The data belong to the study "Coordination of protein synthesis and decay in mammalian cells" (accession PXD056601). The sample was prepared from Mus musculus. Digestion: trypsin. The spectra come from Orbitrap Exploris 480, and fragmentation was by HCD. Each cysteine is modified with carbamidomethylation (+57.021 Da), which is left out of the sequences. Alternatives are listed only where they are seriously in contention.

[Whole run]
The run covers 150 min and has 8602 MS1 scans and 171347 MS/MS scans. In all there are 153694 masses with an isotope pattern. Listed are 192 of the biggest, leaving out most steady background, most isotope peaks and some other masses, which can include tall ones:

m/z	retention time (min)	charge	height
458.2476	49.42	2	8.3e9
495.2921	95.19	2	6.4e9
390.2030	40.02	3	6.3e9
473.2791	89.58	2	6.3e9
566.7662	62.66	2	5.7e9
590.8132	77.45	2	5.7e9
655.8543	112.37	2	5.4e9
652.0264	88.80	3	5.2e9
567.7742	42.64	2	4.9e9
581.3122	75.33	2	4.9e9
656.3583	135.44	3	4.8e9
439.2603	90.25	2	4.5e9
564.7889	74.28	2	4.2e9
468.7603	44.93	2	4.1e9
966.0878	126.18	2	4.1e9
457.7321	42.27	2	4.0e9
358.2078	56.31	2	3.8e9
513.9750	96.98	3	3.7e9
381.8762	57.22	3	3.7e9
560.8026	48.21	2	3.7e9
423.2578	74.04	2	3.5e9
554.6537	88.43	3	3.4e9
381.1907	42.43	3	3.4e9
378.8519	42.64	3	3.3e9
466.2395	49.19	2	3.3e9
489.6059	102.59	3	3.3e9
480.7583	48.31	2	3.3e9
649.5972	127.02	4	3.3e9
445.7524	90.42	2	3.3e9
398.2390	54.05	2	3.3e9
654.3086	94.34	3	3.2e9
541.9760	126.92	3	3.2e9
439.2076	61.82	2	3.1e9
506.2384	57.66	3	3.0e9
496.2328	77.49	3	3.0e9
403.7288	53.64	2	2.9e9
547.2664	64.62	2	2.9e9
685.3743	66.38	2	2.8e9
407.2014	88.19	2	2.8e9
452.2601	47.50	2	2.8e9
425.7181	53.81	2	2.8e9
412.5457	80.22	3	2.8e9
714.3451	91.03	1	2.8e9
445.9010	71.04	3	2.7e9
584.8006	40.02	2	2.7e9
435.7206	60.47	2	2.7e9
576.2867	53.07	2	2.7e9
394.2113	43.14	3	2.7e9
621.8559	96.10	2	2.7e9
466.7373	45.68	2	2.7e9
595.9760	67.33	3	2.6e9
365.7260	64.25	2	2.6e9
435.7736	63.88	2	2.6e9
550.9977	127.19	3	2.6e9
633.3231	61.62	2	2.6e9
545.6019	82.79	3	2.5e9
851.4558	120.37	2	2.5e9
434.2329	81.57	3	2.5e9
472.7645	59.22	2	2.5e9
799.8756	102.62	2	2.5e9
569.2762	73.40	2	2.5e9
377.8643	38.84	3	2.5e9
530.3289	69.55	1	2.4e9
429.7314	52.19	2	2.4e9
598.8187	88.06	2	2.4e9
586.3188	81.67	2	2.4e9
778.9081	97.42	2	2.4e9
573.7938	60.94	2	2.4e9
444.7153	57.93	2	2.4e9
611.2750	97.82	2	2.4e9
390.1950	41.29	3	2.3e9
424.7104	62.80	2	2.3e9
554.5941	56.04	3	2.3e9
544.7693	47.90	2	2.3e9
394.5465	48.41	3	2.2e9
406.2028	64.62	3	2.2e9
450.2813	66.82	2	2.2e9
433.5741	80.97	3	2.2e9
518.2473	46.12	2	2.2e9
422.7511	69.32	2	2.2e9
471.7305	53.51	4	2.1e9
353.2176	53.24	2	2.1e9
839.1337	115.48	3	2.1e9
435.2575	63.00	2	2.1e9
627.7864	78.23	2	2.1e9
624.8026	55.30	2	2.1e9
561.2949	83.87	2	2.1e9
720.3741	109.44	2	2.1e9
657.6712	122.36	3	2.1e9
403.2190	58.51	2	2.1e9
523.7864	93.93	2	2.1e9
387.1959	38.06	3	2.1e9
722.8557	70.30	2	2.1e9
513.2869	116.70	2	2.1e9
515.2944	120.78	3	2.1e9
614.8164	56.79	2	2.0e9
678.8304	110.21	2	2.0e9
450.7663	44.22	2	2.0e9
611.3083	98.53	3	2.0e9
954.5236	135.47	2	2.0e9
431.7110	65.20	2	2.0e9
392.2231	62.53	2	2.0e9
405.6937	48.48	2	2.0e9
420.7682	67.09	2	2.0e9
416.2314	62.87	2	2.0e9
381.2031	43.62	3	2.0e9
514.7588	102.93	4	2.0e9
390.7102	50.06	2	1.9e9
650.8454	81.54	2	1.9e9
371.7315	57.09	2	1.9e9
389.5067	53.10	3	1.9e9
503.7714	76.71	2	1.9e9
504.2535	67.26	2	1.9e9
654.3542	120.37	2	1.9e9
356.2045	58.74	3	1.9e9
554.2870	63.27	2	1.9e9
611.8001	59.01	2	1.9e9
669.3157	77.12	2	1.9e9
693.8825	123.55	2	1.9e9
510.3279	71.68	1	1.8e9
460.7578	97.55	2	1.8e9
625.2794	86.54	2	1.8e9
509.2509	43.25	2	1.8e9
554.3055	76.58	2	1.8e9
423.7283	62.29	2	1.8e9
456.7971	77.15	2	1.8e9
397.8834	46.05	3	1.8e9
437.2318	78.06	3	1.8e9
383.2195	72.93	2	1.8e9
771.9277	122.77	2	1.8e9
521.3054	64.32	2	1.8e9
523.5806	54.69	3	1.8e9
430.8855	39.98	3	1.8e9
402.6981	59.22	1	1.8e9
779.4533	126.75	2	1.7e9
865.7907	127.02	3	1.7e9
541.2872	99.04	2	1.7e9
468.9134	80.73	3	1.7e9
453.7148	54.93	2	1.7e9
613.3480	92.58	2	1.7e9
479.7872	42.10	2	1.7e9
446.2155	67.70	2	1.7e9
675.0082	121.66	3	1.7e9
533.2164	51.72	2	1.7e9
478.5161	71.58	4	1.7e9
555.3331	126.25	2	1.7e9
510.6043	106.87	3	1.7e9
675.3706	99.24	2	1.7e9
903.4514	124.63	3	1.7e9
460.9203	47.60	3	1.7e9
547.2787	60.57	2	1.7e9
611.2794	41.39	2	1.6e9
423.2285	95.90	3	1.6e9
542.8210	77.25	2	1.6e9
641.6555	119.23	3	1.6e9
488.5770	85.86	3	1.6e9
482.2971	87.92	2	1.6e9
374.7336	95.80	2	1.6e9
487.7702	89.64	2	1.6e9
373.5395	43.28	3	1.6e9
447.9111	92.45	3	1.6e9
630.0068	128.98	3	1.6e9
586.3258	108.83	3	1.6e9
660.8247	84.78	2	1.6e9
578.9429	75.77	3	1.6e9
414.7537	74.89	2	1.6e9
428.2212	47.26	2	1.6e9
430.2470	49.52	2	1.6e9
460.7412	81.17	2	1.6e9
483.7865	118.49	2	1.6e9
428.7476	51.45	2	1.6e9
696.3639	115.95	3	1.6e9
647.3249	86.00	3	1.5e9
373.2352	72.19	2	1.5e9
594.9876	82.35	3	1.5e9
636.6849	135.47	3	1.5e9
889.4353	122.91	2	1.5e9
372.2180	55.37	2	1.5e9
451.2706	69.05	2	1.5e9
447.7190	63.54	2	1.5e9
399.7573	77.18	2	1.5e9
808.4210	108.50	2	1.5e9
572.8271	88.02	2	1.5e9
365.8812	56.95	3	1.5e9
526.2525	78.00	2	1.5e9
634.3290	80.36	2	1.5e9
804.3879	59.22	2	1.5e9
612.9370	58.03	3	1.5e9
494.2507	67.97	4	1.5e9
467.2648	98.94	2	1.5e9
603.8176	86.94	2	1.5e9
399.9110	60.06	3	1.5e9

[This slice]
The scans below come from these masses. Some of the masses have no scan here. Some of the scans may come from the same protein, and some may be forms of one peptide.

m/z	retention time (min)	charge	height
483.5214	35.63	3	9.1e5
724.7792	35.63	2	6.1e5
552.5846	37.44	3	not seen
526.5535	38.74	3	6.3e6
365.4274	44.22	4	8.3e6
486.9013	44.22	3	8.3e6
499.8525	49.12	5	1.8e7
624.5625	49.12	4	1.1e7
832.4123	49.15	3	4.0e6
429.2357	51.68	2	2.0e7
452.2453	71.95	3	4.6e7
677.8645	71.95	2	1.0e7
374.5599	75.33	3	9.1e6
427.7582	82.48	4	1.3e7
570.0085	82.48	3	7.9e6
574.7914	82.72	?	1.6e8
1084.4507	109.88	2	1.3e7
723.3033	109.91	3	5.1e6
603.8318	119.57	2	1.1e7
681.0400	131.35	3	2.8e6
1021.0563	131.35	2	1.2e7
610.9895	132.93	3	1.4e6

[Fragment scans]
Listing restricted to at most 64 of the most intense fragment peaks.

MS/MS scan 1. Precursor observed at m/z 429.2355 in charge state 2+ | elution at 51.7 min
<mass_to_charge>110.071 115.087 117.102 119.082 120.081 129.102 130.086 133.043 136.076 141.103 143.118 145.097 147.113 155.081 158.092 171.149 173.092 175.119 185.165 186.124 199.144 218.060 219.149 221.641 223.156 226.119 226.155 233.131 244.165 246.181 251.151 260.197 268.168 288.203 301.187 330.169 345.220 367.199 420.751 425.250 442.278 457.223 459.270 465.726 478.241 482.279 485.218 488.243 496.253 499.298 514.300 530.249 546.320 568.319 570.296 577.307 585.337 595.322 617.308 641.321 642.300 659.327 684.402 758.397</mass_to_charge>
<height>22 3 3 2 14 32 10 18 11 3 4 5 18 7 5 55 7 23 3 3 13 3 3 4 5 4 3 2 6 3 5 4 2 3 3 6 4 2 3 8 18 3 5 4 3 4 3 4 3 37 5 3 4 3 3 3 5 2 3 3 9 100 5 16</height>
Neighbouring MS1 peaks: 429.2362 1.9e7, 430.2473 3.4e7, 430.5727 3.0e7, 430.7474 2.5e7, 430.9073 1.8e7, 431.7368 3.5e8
Candidates:
1. VVCGPGLR, very strong, 99%
Source protein: Exosome complex component RRP40 (Exosc3, Q7TQK4)
Fragment matches:
- 659.327: y6
- 171.149: a2
- 499.298: y5
- 175.119: y1
- 133.043: imm(C(cam))
- 442.278: y4
- 758.397: y7
- 199.144: b2
- 642.300: y6-NH3
- 425.250: y4-NH3
- 155.081: internal GP
- 330.169: y6 2+
- 158.092: y1-NH3
- 221.641: y4 2+
- 218.060: internal CG
- 288.203: y2
- 268.168: internal PGL

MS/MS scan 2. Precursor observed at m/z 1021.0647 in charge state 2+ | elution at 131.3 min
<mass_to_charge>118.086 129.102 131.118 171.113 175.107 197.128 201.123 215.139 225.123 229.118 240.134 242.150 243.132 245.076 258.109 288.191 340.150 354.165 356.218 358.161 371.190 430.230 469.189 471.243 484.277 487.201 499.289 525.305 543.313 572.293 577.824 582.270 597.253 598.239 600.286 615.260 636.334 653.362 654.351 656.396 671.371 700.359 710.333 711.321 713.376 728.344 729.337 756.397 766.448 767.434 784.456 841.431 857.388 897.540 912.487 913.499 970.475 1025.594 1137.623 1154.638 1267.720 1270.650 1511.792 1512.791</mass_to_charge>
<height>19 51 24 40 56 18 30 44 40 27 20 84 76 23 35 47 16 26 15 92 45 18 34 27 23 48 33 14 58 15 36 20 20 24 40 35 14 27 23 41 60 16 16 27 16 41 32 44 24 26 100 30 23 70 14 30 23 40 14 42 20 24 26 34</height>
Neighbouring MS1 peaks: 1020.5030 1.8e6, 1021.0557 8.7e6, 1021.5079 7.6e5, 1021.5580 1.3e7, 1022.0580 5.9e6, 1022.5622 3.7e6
Candidates:
1. IQKETALLQELEDLELGV, strong, 90%
Source protein: Eukaryotic translation initiation factor 2A (Eif2a, Q8BJW6)
Fragment matches:
- 784.456: b7
- 358.161: internal LED
- 242.150: b2
- 897.540: b8
- 671.371: b6
- 175.107: y2
- 487.201: internal ELED
- 288.191: y3
- 371.190: internal LQE
- 756.397: b13 2+
- 1154.638: b10
- 225.123: b2-NH3
- 1025.594: b9
- 577.824: b10 2+
- 1512.791: b13 iso1
- 499.289: b4
- 653.362: b6-H2O
- 471.243: internal LEDL
- 767.434: b7-NH3
- 1511.792: b13
- 766.448: b7-H2O
- 654.351: b6-NH3
- 484.277: internal LLQE
- 1267.720: b11
- 118.086: y1
- 430.230: internal KETA
- 340.150: internal LED-H2O
- 356.218: internal LEL
- 1137.623: b10-NH3

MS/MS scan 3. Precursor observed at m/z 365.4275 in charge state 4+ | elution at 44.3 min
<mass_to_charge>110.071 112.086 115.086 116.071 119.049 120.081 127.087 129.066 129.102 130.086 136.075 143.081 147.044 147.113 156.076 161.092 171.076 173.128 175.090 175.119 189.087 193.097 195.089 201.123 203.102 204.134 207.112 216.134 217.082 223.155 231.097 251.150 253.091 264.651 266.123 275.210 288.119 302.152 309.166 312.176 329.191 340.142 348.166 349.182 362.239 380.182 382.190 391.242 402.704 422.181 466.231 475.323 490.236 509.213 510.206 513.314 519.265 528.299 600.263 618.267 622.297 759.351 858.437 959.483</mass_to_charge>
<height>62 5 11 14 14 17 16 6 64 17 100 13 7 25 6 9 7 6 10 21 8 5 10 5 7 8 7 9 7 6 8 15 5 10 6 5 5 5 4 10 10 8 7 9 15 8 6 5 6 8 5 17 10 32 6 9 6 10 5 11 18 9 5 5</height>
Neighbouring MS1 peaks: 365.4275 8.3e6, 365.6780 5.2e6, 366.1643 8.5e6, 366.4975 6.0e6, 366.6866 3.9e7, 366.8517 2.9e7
Candidates:
1. YAAGHTVHLSSCR, very strong, 99%
Source protein: Fibulin-2 (Fbln2, P37889)
Fragment matches:
- 136.075: imm(Y)
- 110.071: imm(H)
- 509.213: y4
- 175.119: y1
- 622.297: y5
- 759.351: y6
- 422.181: y3
- 380.182: y6 2+
- 207.112: a2
- 519.265: b10 2+
- 266.123: internal AGH
- 112.086: imm(R-NH3)

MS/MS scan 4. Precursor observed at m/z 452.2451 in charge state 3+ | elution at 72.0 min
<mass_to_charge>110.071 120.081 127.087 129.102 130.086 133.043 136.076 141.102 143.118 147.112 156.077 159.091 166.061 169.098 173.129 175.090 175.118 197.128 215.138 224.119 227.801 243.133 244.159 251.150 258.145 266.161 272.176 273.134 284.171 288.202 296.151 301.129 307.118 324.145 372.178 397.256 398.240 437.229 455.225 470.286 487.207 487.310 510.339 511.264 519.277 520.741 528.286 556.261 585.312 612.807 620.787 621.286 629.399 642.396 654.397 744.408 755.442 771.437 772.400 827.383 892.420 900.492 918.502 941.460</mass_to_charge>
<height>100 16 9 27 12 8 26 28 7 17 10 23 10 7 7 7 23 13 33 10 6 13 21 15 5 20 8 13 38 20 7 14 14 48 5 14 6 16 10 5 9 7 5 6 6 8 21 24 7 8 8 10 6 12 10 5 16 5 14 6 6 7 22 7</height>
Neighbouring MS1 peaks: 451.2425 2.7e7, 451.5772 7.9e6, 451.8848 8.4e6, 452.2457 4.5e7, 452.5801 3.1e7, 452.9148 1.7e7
Candidates:
1. IWHYTGSLLHK, very strong, 99%
Source protein: Eukaryotic translation initiation factor 2A (Eif2a, Q8BJW6)
Fragment matches:
- 110.071: imm(H)
- 284.171: y2
- 129.102: y1-H2O
- 136.076: imm(Y)
- 159.091: imm(W)
- 918.502: y8
- 528.286: y9 2+
- 266.161: y2-H2O
- 147.112: y1
- 437.229: b3
- 755.442: y7
- 397.256: y3
- 130.086: y1-NH3
- 654.397: y6
- 487.207: internal WHY
- 272.176: a2
- 612.807: y10-NH3 2+
- 900.492: y8-H2O
- 519.277: y9-H2O 2+
- 827.383: b7-H2O
- 258.145: internal GSL
- 510.339: y4

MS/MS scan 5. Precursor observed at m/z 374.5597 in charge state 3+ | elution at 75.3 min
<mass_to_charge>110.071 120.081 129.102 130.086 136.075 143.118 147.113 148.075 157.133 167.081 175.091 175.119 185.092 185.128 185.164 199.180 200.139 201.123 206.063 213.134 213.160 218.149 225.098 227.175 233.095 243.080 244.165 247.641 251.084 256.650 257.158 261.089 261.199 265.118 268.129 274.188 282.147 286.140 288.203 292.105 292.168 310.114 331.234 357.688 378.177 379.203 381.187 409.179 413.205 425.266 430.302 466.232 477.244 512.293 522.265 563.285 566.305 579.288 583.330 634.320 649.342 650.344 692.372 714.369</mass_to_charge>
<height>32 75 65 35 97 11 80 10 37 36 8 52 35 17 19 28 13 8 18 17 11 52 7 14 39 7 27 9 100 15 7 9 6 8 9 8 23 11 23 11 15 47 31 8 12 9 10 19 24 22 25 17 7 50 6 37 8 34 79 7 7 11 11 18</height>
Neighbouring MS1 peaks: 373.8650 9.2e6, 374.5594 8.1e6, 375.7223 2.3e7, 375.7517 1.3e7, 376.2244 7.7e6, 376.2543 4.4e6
Candidates:
1. GDHVIGIVIAK, very strong, 99%
Source protein: Exosome complex component RRP40 (Exosc3, Q7TQK4)
Fragment matches:
- 147.113: y1
- 129.102: y1-H2O
- 218.149: y2
- 310.114: b3
- 130.086: y1-NH3
- 579.288: b6
- 110.071: imm(H)
- 331.234: y3
- 430.302: y4
- 409.179: b4
- 200.139: y2-H2O
- 692.372: b7
- 292.105: b3-H2O
- 381.187: a4
- 201.123: y2-NH3
- 522.265: b5

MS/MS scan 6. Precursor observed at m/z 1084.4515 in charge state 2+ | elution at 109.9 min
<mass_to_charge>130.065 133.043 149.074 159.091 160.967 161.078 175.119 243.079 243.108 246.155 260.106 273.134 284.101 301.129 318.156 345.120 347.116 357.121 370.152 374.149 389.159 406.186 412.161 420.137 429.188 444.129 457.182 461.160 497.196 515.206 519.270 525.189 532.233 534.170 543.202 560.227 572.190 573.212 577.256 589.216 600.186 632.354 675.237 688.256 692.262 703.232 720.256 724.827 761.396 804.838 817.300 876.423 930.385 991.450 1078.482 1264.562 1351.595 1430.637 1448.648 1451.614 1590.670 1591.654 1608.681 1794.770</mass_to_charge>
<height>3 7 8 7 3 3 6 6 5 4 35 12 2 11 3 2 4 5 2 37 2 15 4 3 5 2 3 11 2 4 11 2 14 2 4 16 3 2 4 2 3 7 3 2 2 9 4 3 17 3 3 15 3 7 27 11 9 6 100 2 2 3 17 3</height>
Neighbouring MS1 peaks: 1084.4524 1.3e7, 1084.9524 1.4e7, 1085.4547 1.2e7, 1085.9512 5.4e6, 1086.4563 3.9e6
Candidates:
1. MQNWCPSWSDDEIICAR, very strong, 99%
Source protein: Eukaryotic translation initiation factor 2A (Eif2a, Q8BJW6)
Fragment matches:
- 1448.648: y12
- 374.149: b3
- 260.106: b2
- 1078.482: y9
- 1608.681: y13
- 761.396: y6
- 560.227: b4
- 876.423: y7
- 406.186: y3
- 532.233: a4
- 273.134: internal NW-CO
- 1264.562: y10
- 519.270: y4
- 461.160: internal NWC
- 301.129: internal NW
- 1351.595: y11
- 703.232: b5-NH3
- 632.354: y5
- 991.450: y8
- 159.091: imm(W)
- 133.043: imm(C(cam))
- 1430.637: y12-H2O
- 175.119: y1
- 243.079: b2-NH3
- 243.108: internal QN
- 357.121: b3-NH3
- 429.188: internal QNW
- 543.202: b4-NH3
- 246.155: y2
- 720.256: b5
- 347.116: internal WC
- 1591.654: y13-NH3
- 724.827: y12 2+
- 1794.770: y14
- 804.838: y13 2+
- 389.159: y3-NH3
- 345.120: internal CPS
- 692.262: a5
- 688.256: internal PSWSDD
- 589.216: internal QNWC
- 1590.670: y13-H2O

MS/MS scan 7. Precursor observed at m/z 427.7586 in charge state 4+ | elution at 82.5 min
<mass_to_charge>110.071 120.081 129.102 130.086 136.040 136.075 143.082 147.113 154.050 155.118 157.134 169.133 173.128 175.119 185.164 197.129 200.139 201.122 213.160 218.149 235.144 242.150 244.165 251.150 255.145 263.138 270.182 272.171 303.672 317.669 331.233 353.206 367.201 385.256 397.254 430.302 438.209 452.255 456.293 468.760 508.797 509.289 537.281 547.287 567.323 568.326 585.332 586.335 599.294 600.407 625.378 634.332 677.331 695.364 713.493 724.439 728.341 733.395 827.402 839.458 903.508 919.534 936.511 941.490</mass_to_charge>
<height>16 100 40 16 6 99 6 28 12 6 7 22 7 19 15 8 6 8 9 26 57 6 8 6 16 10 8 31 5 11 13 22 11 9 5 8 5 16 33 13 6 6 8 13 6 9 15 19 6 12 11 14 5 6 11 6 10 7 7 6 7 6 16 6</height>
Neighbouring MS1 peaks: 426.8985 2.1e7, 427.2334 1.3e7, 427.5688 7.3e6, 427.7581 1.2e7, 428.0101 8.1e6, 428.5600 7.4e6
Against scan 5, the neutral mass is about 586.35 Da heavier. Shared peaks include that scan's y1, y2, y3 and y4.
Candidates:
1. YVPVKGDHVIGIVIAK, very strong, 99%
Source protein: Exosome complex component RRP40 (Exosc3, Q7TQK4)
Fragment matches:
- 136.075: imm(Y)
- 235.144: a2
- 129.102: y1-H2O
- 147.113: y1
- 218.149: y2
- 130.086: y1-NH3
- 110.071: imm(H)
- 634.332: internal PVKGDH
- 331.233: y3
- 600.407: y6
- 713.493: y7
- 625.378: y12 2+
- 263.138: b2
- 201.122: y2-NH3
- 430.302: y4
- 270.182: internal VIG
- 200.139: y2-H2O
- 438.209: internal KGDH
Likely also present: KFAEAFEAIPR/3 at m/z 426.90, with y1 175.119, y2 272.171, y3 385.256, y4 456.293, b5 547.287, y5 585.332

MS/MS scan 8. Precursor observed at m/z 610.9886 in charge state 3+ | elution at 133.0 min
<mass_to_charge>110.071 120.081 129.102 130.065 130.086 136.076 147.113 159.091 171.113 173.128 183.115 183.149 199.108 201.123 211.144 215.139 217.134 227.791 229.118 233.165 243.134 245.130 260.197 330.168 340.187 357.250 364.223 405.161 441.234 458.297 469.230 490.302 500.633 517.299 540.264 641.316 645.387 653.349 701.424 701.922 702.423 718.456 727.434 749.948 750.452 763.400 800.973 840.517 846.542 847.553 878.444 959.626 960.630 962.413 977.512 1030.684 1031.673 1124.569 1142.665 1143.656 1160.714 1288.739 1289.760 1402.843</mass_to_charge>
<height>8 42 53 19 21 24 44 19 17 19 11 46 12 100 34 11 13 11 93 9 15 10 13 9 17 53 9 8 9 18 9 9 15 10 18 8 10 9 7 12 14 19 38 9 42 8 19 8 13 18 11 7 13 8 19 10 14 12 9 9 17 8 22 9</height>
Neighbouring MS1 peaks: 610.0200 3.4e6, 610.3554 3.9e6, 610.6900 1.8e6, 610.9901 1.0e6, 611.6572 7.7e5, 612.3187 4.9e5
Candidates:
1. CLMAWESIIPLLQEK, strong, 90%
Source protein: Sorting nexin-30 (Snx30, Q8CE50)
Fragment matches:
- 129.102: y1-H2O
- 147.113: y1
- 727.434: y6
- 130.086: y1-NH3
- 159.091: imm(W)
- 517.299: y4
- 364.223: y6 2+
- 405.161: b3
- 840.517: y7
Likely also present: VETPLEEAIKFLTPLK/3 at m/z 610.02, with b2 229.118, y2 260.197, b3 330.168, y3 357.250, y4 458.297, y7 846.542, y8 959.626

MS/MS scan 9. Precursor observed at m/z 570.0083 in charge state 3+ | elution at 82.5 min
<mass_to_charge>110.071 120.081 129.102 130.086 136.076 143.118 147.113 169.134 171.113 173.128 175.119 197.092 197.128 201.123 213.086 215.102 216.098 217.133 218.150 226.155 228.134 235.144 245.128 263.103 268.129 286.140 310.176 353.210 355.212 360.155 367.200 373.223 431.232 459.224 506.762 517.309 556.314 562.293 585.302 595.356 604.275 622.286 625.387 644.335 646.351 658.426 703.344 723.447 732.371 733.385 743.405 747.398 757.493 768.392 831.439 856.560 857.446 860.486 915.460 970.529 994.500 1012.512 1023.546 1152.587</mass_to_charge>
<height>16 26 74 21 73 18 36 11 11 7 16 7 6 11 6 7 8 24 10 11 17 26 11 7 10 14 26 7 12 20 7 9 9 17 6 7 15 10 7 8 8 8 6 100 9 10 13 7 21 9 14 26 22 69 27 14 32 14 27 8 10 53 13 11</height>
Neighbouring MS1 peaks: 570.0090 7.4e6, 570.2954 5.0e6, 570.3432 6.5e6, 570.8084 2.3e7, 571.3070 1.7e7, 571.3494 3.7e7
Same neutral mass as scan 7, in a different charge state and at about the same time. The peaks in common include scan 7's y1, y2 and y12 2+.
Candidates:
1. YVPVKGDHVIGIVIAK, strong, 90%
Source protein: Exosome complex component RRP40 (Exosc3, Q7TQK4)
Fragment matches:
- 129.102: y1-H2O
- 136.076: imm(Y)
- 147.113: y1
- 235.144: a2
- 130.086: y1-NH3
- 110.071: imm(H)
- 201.123: y2-NH3
- 245.128: b2-H2O
- 218.150: y2
- 723.447: y14 2+
- 625.387: y12 2+
Likely also present: KPFPDFVYK/2 at m/z 570.81, with b2 226.155, y2 310.176, b3 373.223, y4 556.314, b5 585.302, b6 732.371, y6 768.392, b7 831.439, y7 915.460, b8 994.500, y8 1012.512

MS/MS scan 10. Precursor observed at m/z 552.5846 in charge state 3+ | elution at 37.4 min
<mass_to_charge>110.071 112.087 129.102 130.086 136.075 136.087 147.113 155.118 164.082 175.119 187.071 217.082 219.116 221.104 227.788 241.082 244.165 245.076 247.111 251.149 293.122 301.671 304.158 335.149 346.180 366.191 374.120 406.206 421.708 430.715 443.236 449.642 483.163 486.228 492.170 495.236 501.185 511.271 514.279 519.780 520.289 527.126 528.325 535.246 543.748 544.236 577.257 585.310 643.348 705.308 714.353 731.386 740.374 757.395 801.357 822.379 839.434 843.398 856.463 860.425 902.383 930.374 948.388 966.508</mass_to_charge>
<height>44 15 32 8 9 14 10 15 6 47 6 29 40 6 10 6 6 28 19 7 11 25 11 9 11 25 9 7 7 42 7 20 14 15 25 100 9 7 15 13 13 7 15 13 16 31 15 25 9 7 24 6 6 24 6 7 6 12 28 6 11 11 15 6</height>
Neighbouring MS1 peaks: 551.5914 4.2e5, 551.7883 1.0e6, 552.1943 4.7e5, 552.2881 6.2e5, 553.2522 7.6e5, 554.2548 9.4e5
Candidates: not identified

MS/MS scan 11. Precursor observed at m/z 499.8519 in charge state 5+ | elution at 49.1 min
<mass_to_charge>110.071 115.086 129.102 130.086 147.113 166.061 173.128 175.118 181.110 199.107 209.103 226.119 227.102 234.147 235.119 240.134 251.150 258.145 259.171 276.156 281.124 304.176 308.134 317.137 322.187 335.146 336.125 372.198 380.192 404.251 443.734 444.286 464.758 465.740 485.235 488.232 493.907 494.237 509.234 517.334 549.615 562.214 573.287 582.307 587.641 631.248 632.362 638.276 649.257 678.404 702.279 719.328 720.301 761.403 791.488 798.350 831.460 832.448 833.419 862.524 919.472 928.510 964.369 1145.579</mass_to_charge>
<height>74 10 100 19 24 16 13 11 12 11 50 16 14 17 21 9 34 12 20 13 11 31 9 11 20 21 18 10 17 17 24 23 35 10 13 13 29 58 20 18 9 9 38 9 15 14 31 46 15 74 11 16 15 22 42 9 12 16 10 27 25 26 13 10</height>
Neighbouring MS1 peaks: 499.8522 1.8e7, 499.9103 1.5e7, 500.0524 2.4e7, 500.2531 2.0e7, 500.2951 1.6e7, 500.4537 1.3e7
Candidates:
1. LHEEEPPQNMKPHPGSDKPLSK, very strong, 99%
Source protein: Eukaryotic translation initiation factor 2A (Eif2a, Q8BJW6)
Fragment matches:
- 129.102: y1-H2O
- 110.071: imm(H)
- 638.276: b5
- 464.758: y9 2+
- 251.150: b2
- 928.510: y9
- 147.113: y1
- 444.286: y4
- 509.234: b4
- 130.086: y1-NH3
- 380.192: b3
- 234.147: y2
- 587.641: y16 3+
- 485.235: internal PGSDK
- 831.460: y8
Likely also present: HALPLVGHR/2 at m/z 500.30, with y1 175.118, b2 209.103, b3 322.187, y6 678.404, y7 791.488, y8 862.524

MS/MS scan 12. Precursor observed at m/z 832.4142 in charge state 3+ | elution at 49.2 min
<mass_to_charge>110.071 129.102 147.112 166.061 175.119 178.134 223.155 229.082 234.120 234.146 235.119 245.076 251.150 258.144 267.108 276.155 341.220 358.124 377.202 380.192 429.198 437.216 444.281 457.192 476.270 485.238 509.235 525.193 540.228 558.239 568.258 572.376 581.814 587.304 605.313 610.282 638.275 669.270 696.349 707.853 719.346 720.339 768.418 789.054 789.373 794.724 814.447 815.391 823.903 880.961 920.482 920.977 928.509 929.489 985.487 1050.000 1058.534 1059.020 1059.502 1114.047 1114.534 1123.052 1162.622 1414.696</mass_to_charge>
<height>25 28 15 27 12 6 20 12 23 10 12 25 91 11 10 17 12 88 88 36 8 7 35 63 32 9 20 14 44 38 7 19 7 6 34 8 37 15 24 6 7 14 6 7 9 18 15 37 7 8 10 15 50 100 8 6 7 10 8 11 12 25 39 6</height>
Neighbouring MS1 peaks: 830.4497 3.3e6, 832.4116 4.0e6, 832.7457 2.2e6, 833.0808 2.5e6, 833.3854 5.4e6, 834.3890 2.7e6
Same neutral mass as scan 11, at another charge and at about the same time. The peaks in common include scan 11's b2, b3, b4, b5, y1, y2, y4 and y9.
Candidates:
1. LHEEEPPQNMKPHPGSDKPLSK, very strong, 99%
Source protein: Eukaryotic translation initiation factor 2A (Eif2a, Q8BJW6)
Fragment matches:
- 929.489: y17 2+
- 251.150: b2
- 928.509: y9
- 1162.622: y11
- 638.275: b5
- 380.192: b3
- 444.281: y4
- 129.102: y1-H2O
- 110.071: imm(H)
- 1123.052: y20 2+
- 696.349: internal PPQNMK
- 223.155: a2
- 509.235: b4
- 572.376: y5
- 794.724: y21 3+
- 920.977: y17-NH3 2+
- 147.112: y1
- 525.193: internal HEEE
- 235.119: internal PH
- 1114.534: y20-NH3 2+
- 1114.047: y20-H2O 2+
- 267.108: internal HE
- 234.146: y2
- 920.482: y17-H2O 2+
- 485.238: internal PGSDK
- 610.282: a5
- 880.961: y16 2+
- 985.487: y18-NH3 2+
- 1058.534: y19 2+
- 568.258: internal PPQNM
- 581.814: y11 2+
- 437.216: internal PPQN

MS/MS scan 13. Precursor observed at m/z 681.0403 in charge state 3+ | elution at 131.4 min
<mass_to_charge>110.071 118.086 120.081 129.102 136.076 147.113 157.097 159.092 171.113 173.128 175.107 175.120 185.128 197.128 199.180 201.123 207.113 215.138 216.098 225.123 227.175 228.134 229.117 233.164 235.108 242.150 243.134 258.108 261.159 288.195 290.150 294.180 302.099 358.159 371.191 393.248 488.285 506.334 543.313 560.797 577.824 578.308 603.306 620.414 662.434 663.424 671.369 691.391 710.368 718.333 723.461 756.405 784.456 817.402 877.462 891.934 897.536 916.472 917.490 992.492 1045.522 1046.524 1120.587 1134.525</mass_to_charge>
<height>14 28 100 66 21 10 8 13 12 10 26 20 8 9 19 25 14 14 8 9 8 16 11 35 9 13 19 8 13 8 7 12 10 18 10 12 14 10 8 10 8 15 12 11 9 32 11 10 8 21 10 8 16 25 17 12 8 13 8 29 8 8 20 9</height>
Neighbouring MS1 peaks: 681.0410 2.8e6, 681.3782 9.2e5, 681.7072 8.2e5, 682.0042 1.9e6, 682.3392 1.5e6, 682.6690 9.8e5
Same neutral mass as scan 2, in a different charge state and at about the same time. Shared peaks include that scan's b6, b7, b8, b10 2+, b13 2+, y1, y2 and y3.
Candidates:
1. IQKETALLQELEDLELGV, strong, 90%
Source protein: Eukaryotic translation initiation factor 2A (Eif2a, Q8BJW6)
Fragment matches:
- 118.086: y1
- 175.107: y2
- 877.462: b15 2+
- 784.456: b7
- 242.150: b2
- 671.369: b6
- 225.123: b2-NH3
- 157.097: y2-H2O
- 756.405: b13 2+
- 288.195: y3
- 897.536: b8
- 577.824: b10 2+

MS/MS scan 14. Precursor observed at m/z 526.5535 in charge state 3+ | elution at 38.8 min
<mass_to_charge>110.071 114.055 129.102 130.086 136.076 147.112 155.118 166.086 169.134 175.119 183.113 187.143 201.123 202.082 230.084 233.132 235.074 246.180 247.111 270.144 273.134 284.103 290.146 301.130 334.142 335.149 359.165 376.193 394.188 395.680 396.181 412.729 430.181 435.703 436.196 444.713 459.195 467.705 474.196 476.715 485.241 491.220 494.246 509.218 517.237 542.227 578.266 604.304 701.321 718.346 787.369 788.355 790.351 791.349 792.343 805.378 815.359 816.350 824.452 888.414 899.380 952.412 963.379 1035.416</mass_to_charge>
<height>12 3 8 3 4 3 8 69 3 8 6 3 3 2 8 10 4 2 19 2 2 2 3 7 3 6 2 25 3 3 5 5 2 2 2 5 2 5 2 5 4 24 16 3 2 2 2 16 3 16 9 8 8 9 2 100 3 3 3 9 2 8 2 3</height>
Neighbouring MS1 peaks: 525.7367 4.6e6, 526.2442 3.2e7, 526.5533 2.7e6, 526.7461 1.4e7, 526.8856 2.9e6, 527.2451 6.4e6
Candidates:
1. [Acetyl]-ADEGKSYNEHDDR, strong, 90%
Source protein: Nuclear RNA export factor 1 (Nxf1, Q99JX7)
Fragment matches:
- 110.071: imm(H)
- 175.119: y1
- 136.076: imm(Y)
- 290.146: y2
- 114.055: b1
- 1035.416: y8
- 542.227: y4
Likely also present: VM[Oxidation]SNLDSNR/2 at m/z 526.24, with b2 247.111, b3 334.142, y3 376.193, y4 491.220, y5 604.304, y6 718.346, y7 805.378, y8 952.412

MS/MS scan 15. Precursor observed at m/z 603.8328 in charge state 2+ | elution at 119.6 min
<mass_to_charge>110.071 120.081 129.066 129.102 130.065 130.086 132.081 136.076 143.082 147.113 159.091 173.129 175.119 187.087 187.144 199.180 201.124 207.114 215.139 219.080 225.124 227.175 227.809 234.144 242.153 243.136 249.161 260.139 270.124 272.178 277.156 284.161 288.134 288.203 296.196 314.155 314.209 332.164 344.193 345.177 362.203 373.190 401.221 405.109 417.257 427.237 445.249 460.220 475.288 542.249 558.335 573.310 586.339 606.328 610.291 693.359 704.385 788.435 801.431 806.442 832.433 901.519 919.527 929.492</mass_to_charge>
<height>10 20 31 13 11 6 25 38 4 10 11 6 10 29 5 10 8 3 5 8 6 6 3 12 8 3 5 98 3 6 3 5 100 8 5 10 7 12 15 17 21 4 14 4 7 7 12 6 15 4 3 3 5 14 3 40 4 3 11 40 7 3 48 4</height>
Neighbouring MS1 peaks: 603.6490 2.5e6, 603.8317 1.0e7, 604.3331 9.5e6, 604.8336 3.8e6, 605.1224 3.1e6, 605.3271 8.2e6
Candidates:
1. TWLLSMIQSK, very strong, 99%
Source protein: Nuclear RNA export factor 1 (Nxf1, Q99JX7)
Fragment matches:
- 288.134: b2
- 260.139: a2
- 919.527: y8
- 806.442: y7
- 693.359: y6
- 362.203: y3
- 345.177: y3-NH3
- 475.288: y4
- 344.193: y3-H2O
- 401.221: b3
- 606.328: y5
- 129.102: y1-H2O
- 332.164: internal LSM
- 445.249: internal LLSM
- 234.144: y2
- 159.091: imm(W)
- 314.155: internal LSM-H2O
- 147.113: y1
- 199.180: internal LL-CO
- 219.080: internal SM
- 201.124: internal LS
- 314.209: internal LLS
- 227.175: internal LL
- 460.220: internal SMIQ
- 173.129: internal LS-CO
- 130.086: y1-NH3
- 296.196: internal LLS-H2O
- 373.190: internal MIQ
- 270.124: b2-H2O
- 901.519: y8-H2O
- 788.435: y7-H2O

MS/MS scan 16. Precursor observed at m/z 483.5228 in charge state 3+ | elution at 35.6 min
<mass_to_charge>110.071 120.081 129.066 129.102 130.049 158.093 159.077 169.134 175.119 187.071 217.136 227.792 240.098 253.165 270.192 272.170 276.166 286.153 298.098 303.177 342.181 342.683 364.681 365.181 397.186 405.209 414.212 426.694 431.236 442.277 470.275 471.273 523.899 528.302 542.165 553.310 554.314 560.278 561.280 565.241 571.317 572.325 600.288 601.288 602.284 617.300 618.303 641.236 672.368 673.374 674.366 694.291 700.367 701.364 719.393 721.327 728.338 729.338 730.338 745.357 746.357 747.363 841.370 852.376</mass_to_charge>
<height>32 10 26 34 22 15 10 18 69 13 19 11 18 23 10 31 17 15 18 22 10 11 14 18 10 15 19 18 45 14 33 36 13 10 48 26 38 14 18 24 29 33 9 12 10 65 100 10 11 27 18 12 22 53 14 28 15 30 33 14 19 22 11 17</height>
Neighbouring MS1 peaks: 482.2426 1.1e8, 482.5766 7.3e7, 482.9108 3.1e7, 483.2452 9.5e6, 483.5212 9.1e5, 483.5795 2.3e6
Candidates:
1. HCEDVNECETR, very strong, 99%
Source protein: Fibulin-2 (Fbln2, P37889)
Fragment matches:
- 175.119: y1
- 542.165: b4
- 110.071: imm(H)
- 565.241: y4
- 298.098: b2
- 276.166: y2
- 405.209: y3
- 158.093: y1-NH3
- 694.291: y5
- 641.236: b5
Likely also present: LRAETEQGEQQR/3 at m/z 482.24, with b2 270.192, y2 303.177, y3 431.236, b4 470.275, y4 560.278, b5 571.317, y5 617.300, b6 700.367, y6 745.357

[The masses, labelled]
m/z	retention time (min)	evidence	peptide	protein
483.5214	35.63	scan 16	HCEDVNECETR	Fbln2
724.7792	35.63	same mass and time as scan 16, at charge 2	HCEDVNECETR	Fbln2
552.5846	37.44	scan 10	unassigned	-
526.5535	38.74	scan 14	[Acetyl]-ADEGKSYNEHDDR	Nxf1
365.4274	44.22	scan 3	YAAGHTVHLSSCR	Fbln2
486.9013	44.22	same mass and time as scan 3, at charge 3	YAAGHTVHLSSCR	Fbln2
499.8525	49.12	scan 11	LHEEEPPQNMKPHPGSDKPLSK	Eif2a
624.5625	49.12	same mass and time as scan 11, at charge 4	LHEEEPPQNMKPHPGSDKPLSK	Eif2a
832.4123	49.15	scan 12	LHEEEPPQNMKPHPGSDKPLSK	Eif2a
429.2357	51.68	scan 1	VVCGPGLR	Exosc3
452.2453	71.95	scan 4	IWHYTGSLLHK	Eif2a
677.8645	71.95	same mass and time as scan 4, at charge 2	IWHYTGSLLHK	Eif2a
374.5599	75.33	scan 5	GDHVIGIVIAK	Exosc3
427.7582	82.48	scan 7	YVPVKGDHVIGIVIAK	Exosc3
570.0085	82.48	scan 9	YVPVKGDHVIGIVIAK	Exosc3
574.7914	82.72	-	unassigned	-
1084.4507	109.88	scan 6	MQNWCPSWSDDEIICAR	Eif2a
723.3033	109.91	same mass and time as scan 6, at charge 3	MQNWCPSWSDDEIICAR	Eif2a
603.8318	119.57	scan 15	TWLLSMIQSK	Nxf1
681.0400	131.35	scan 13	IQKETALLQELEDLELGV	Eif2a
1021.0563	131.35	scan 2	IQKETALLQELEDLELGV	Eif2a
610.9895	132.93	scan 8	CLMAWESIIPLLQEK	Snx30

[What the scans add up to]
- Scans 1, 5, 7 and 9: 3 peptides of Exosome complex component RRP40 (Exosc3, Q7TQK4). These scans cover residues 65-72 and 108-123 of its 274 residues.
- Scans 2, 4, 6, 11, 12 and 13: 4 peptides of Eukaryotic translation initiation factor 2A (Eif2a, Q8BJW6). These scans cover residues 128-144, 389-399, 461-482 and 564-581 of its 581 residues.
- Scans 3 and 16: 2 peptides of Fibulin-2 (Fbln2, P37889). These scans cover residues 145-157 and 977-987 of its 1221 residues.
- Scans 14 and 15: 2 peptides of Nuclear RNA export factor 1 (Nxf1, Q99JX7). These scans cover residues 2-14 and 132-141 of its 618 residues.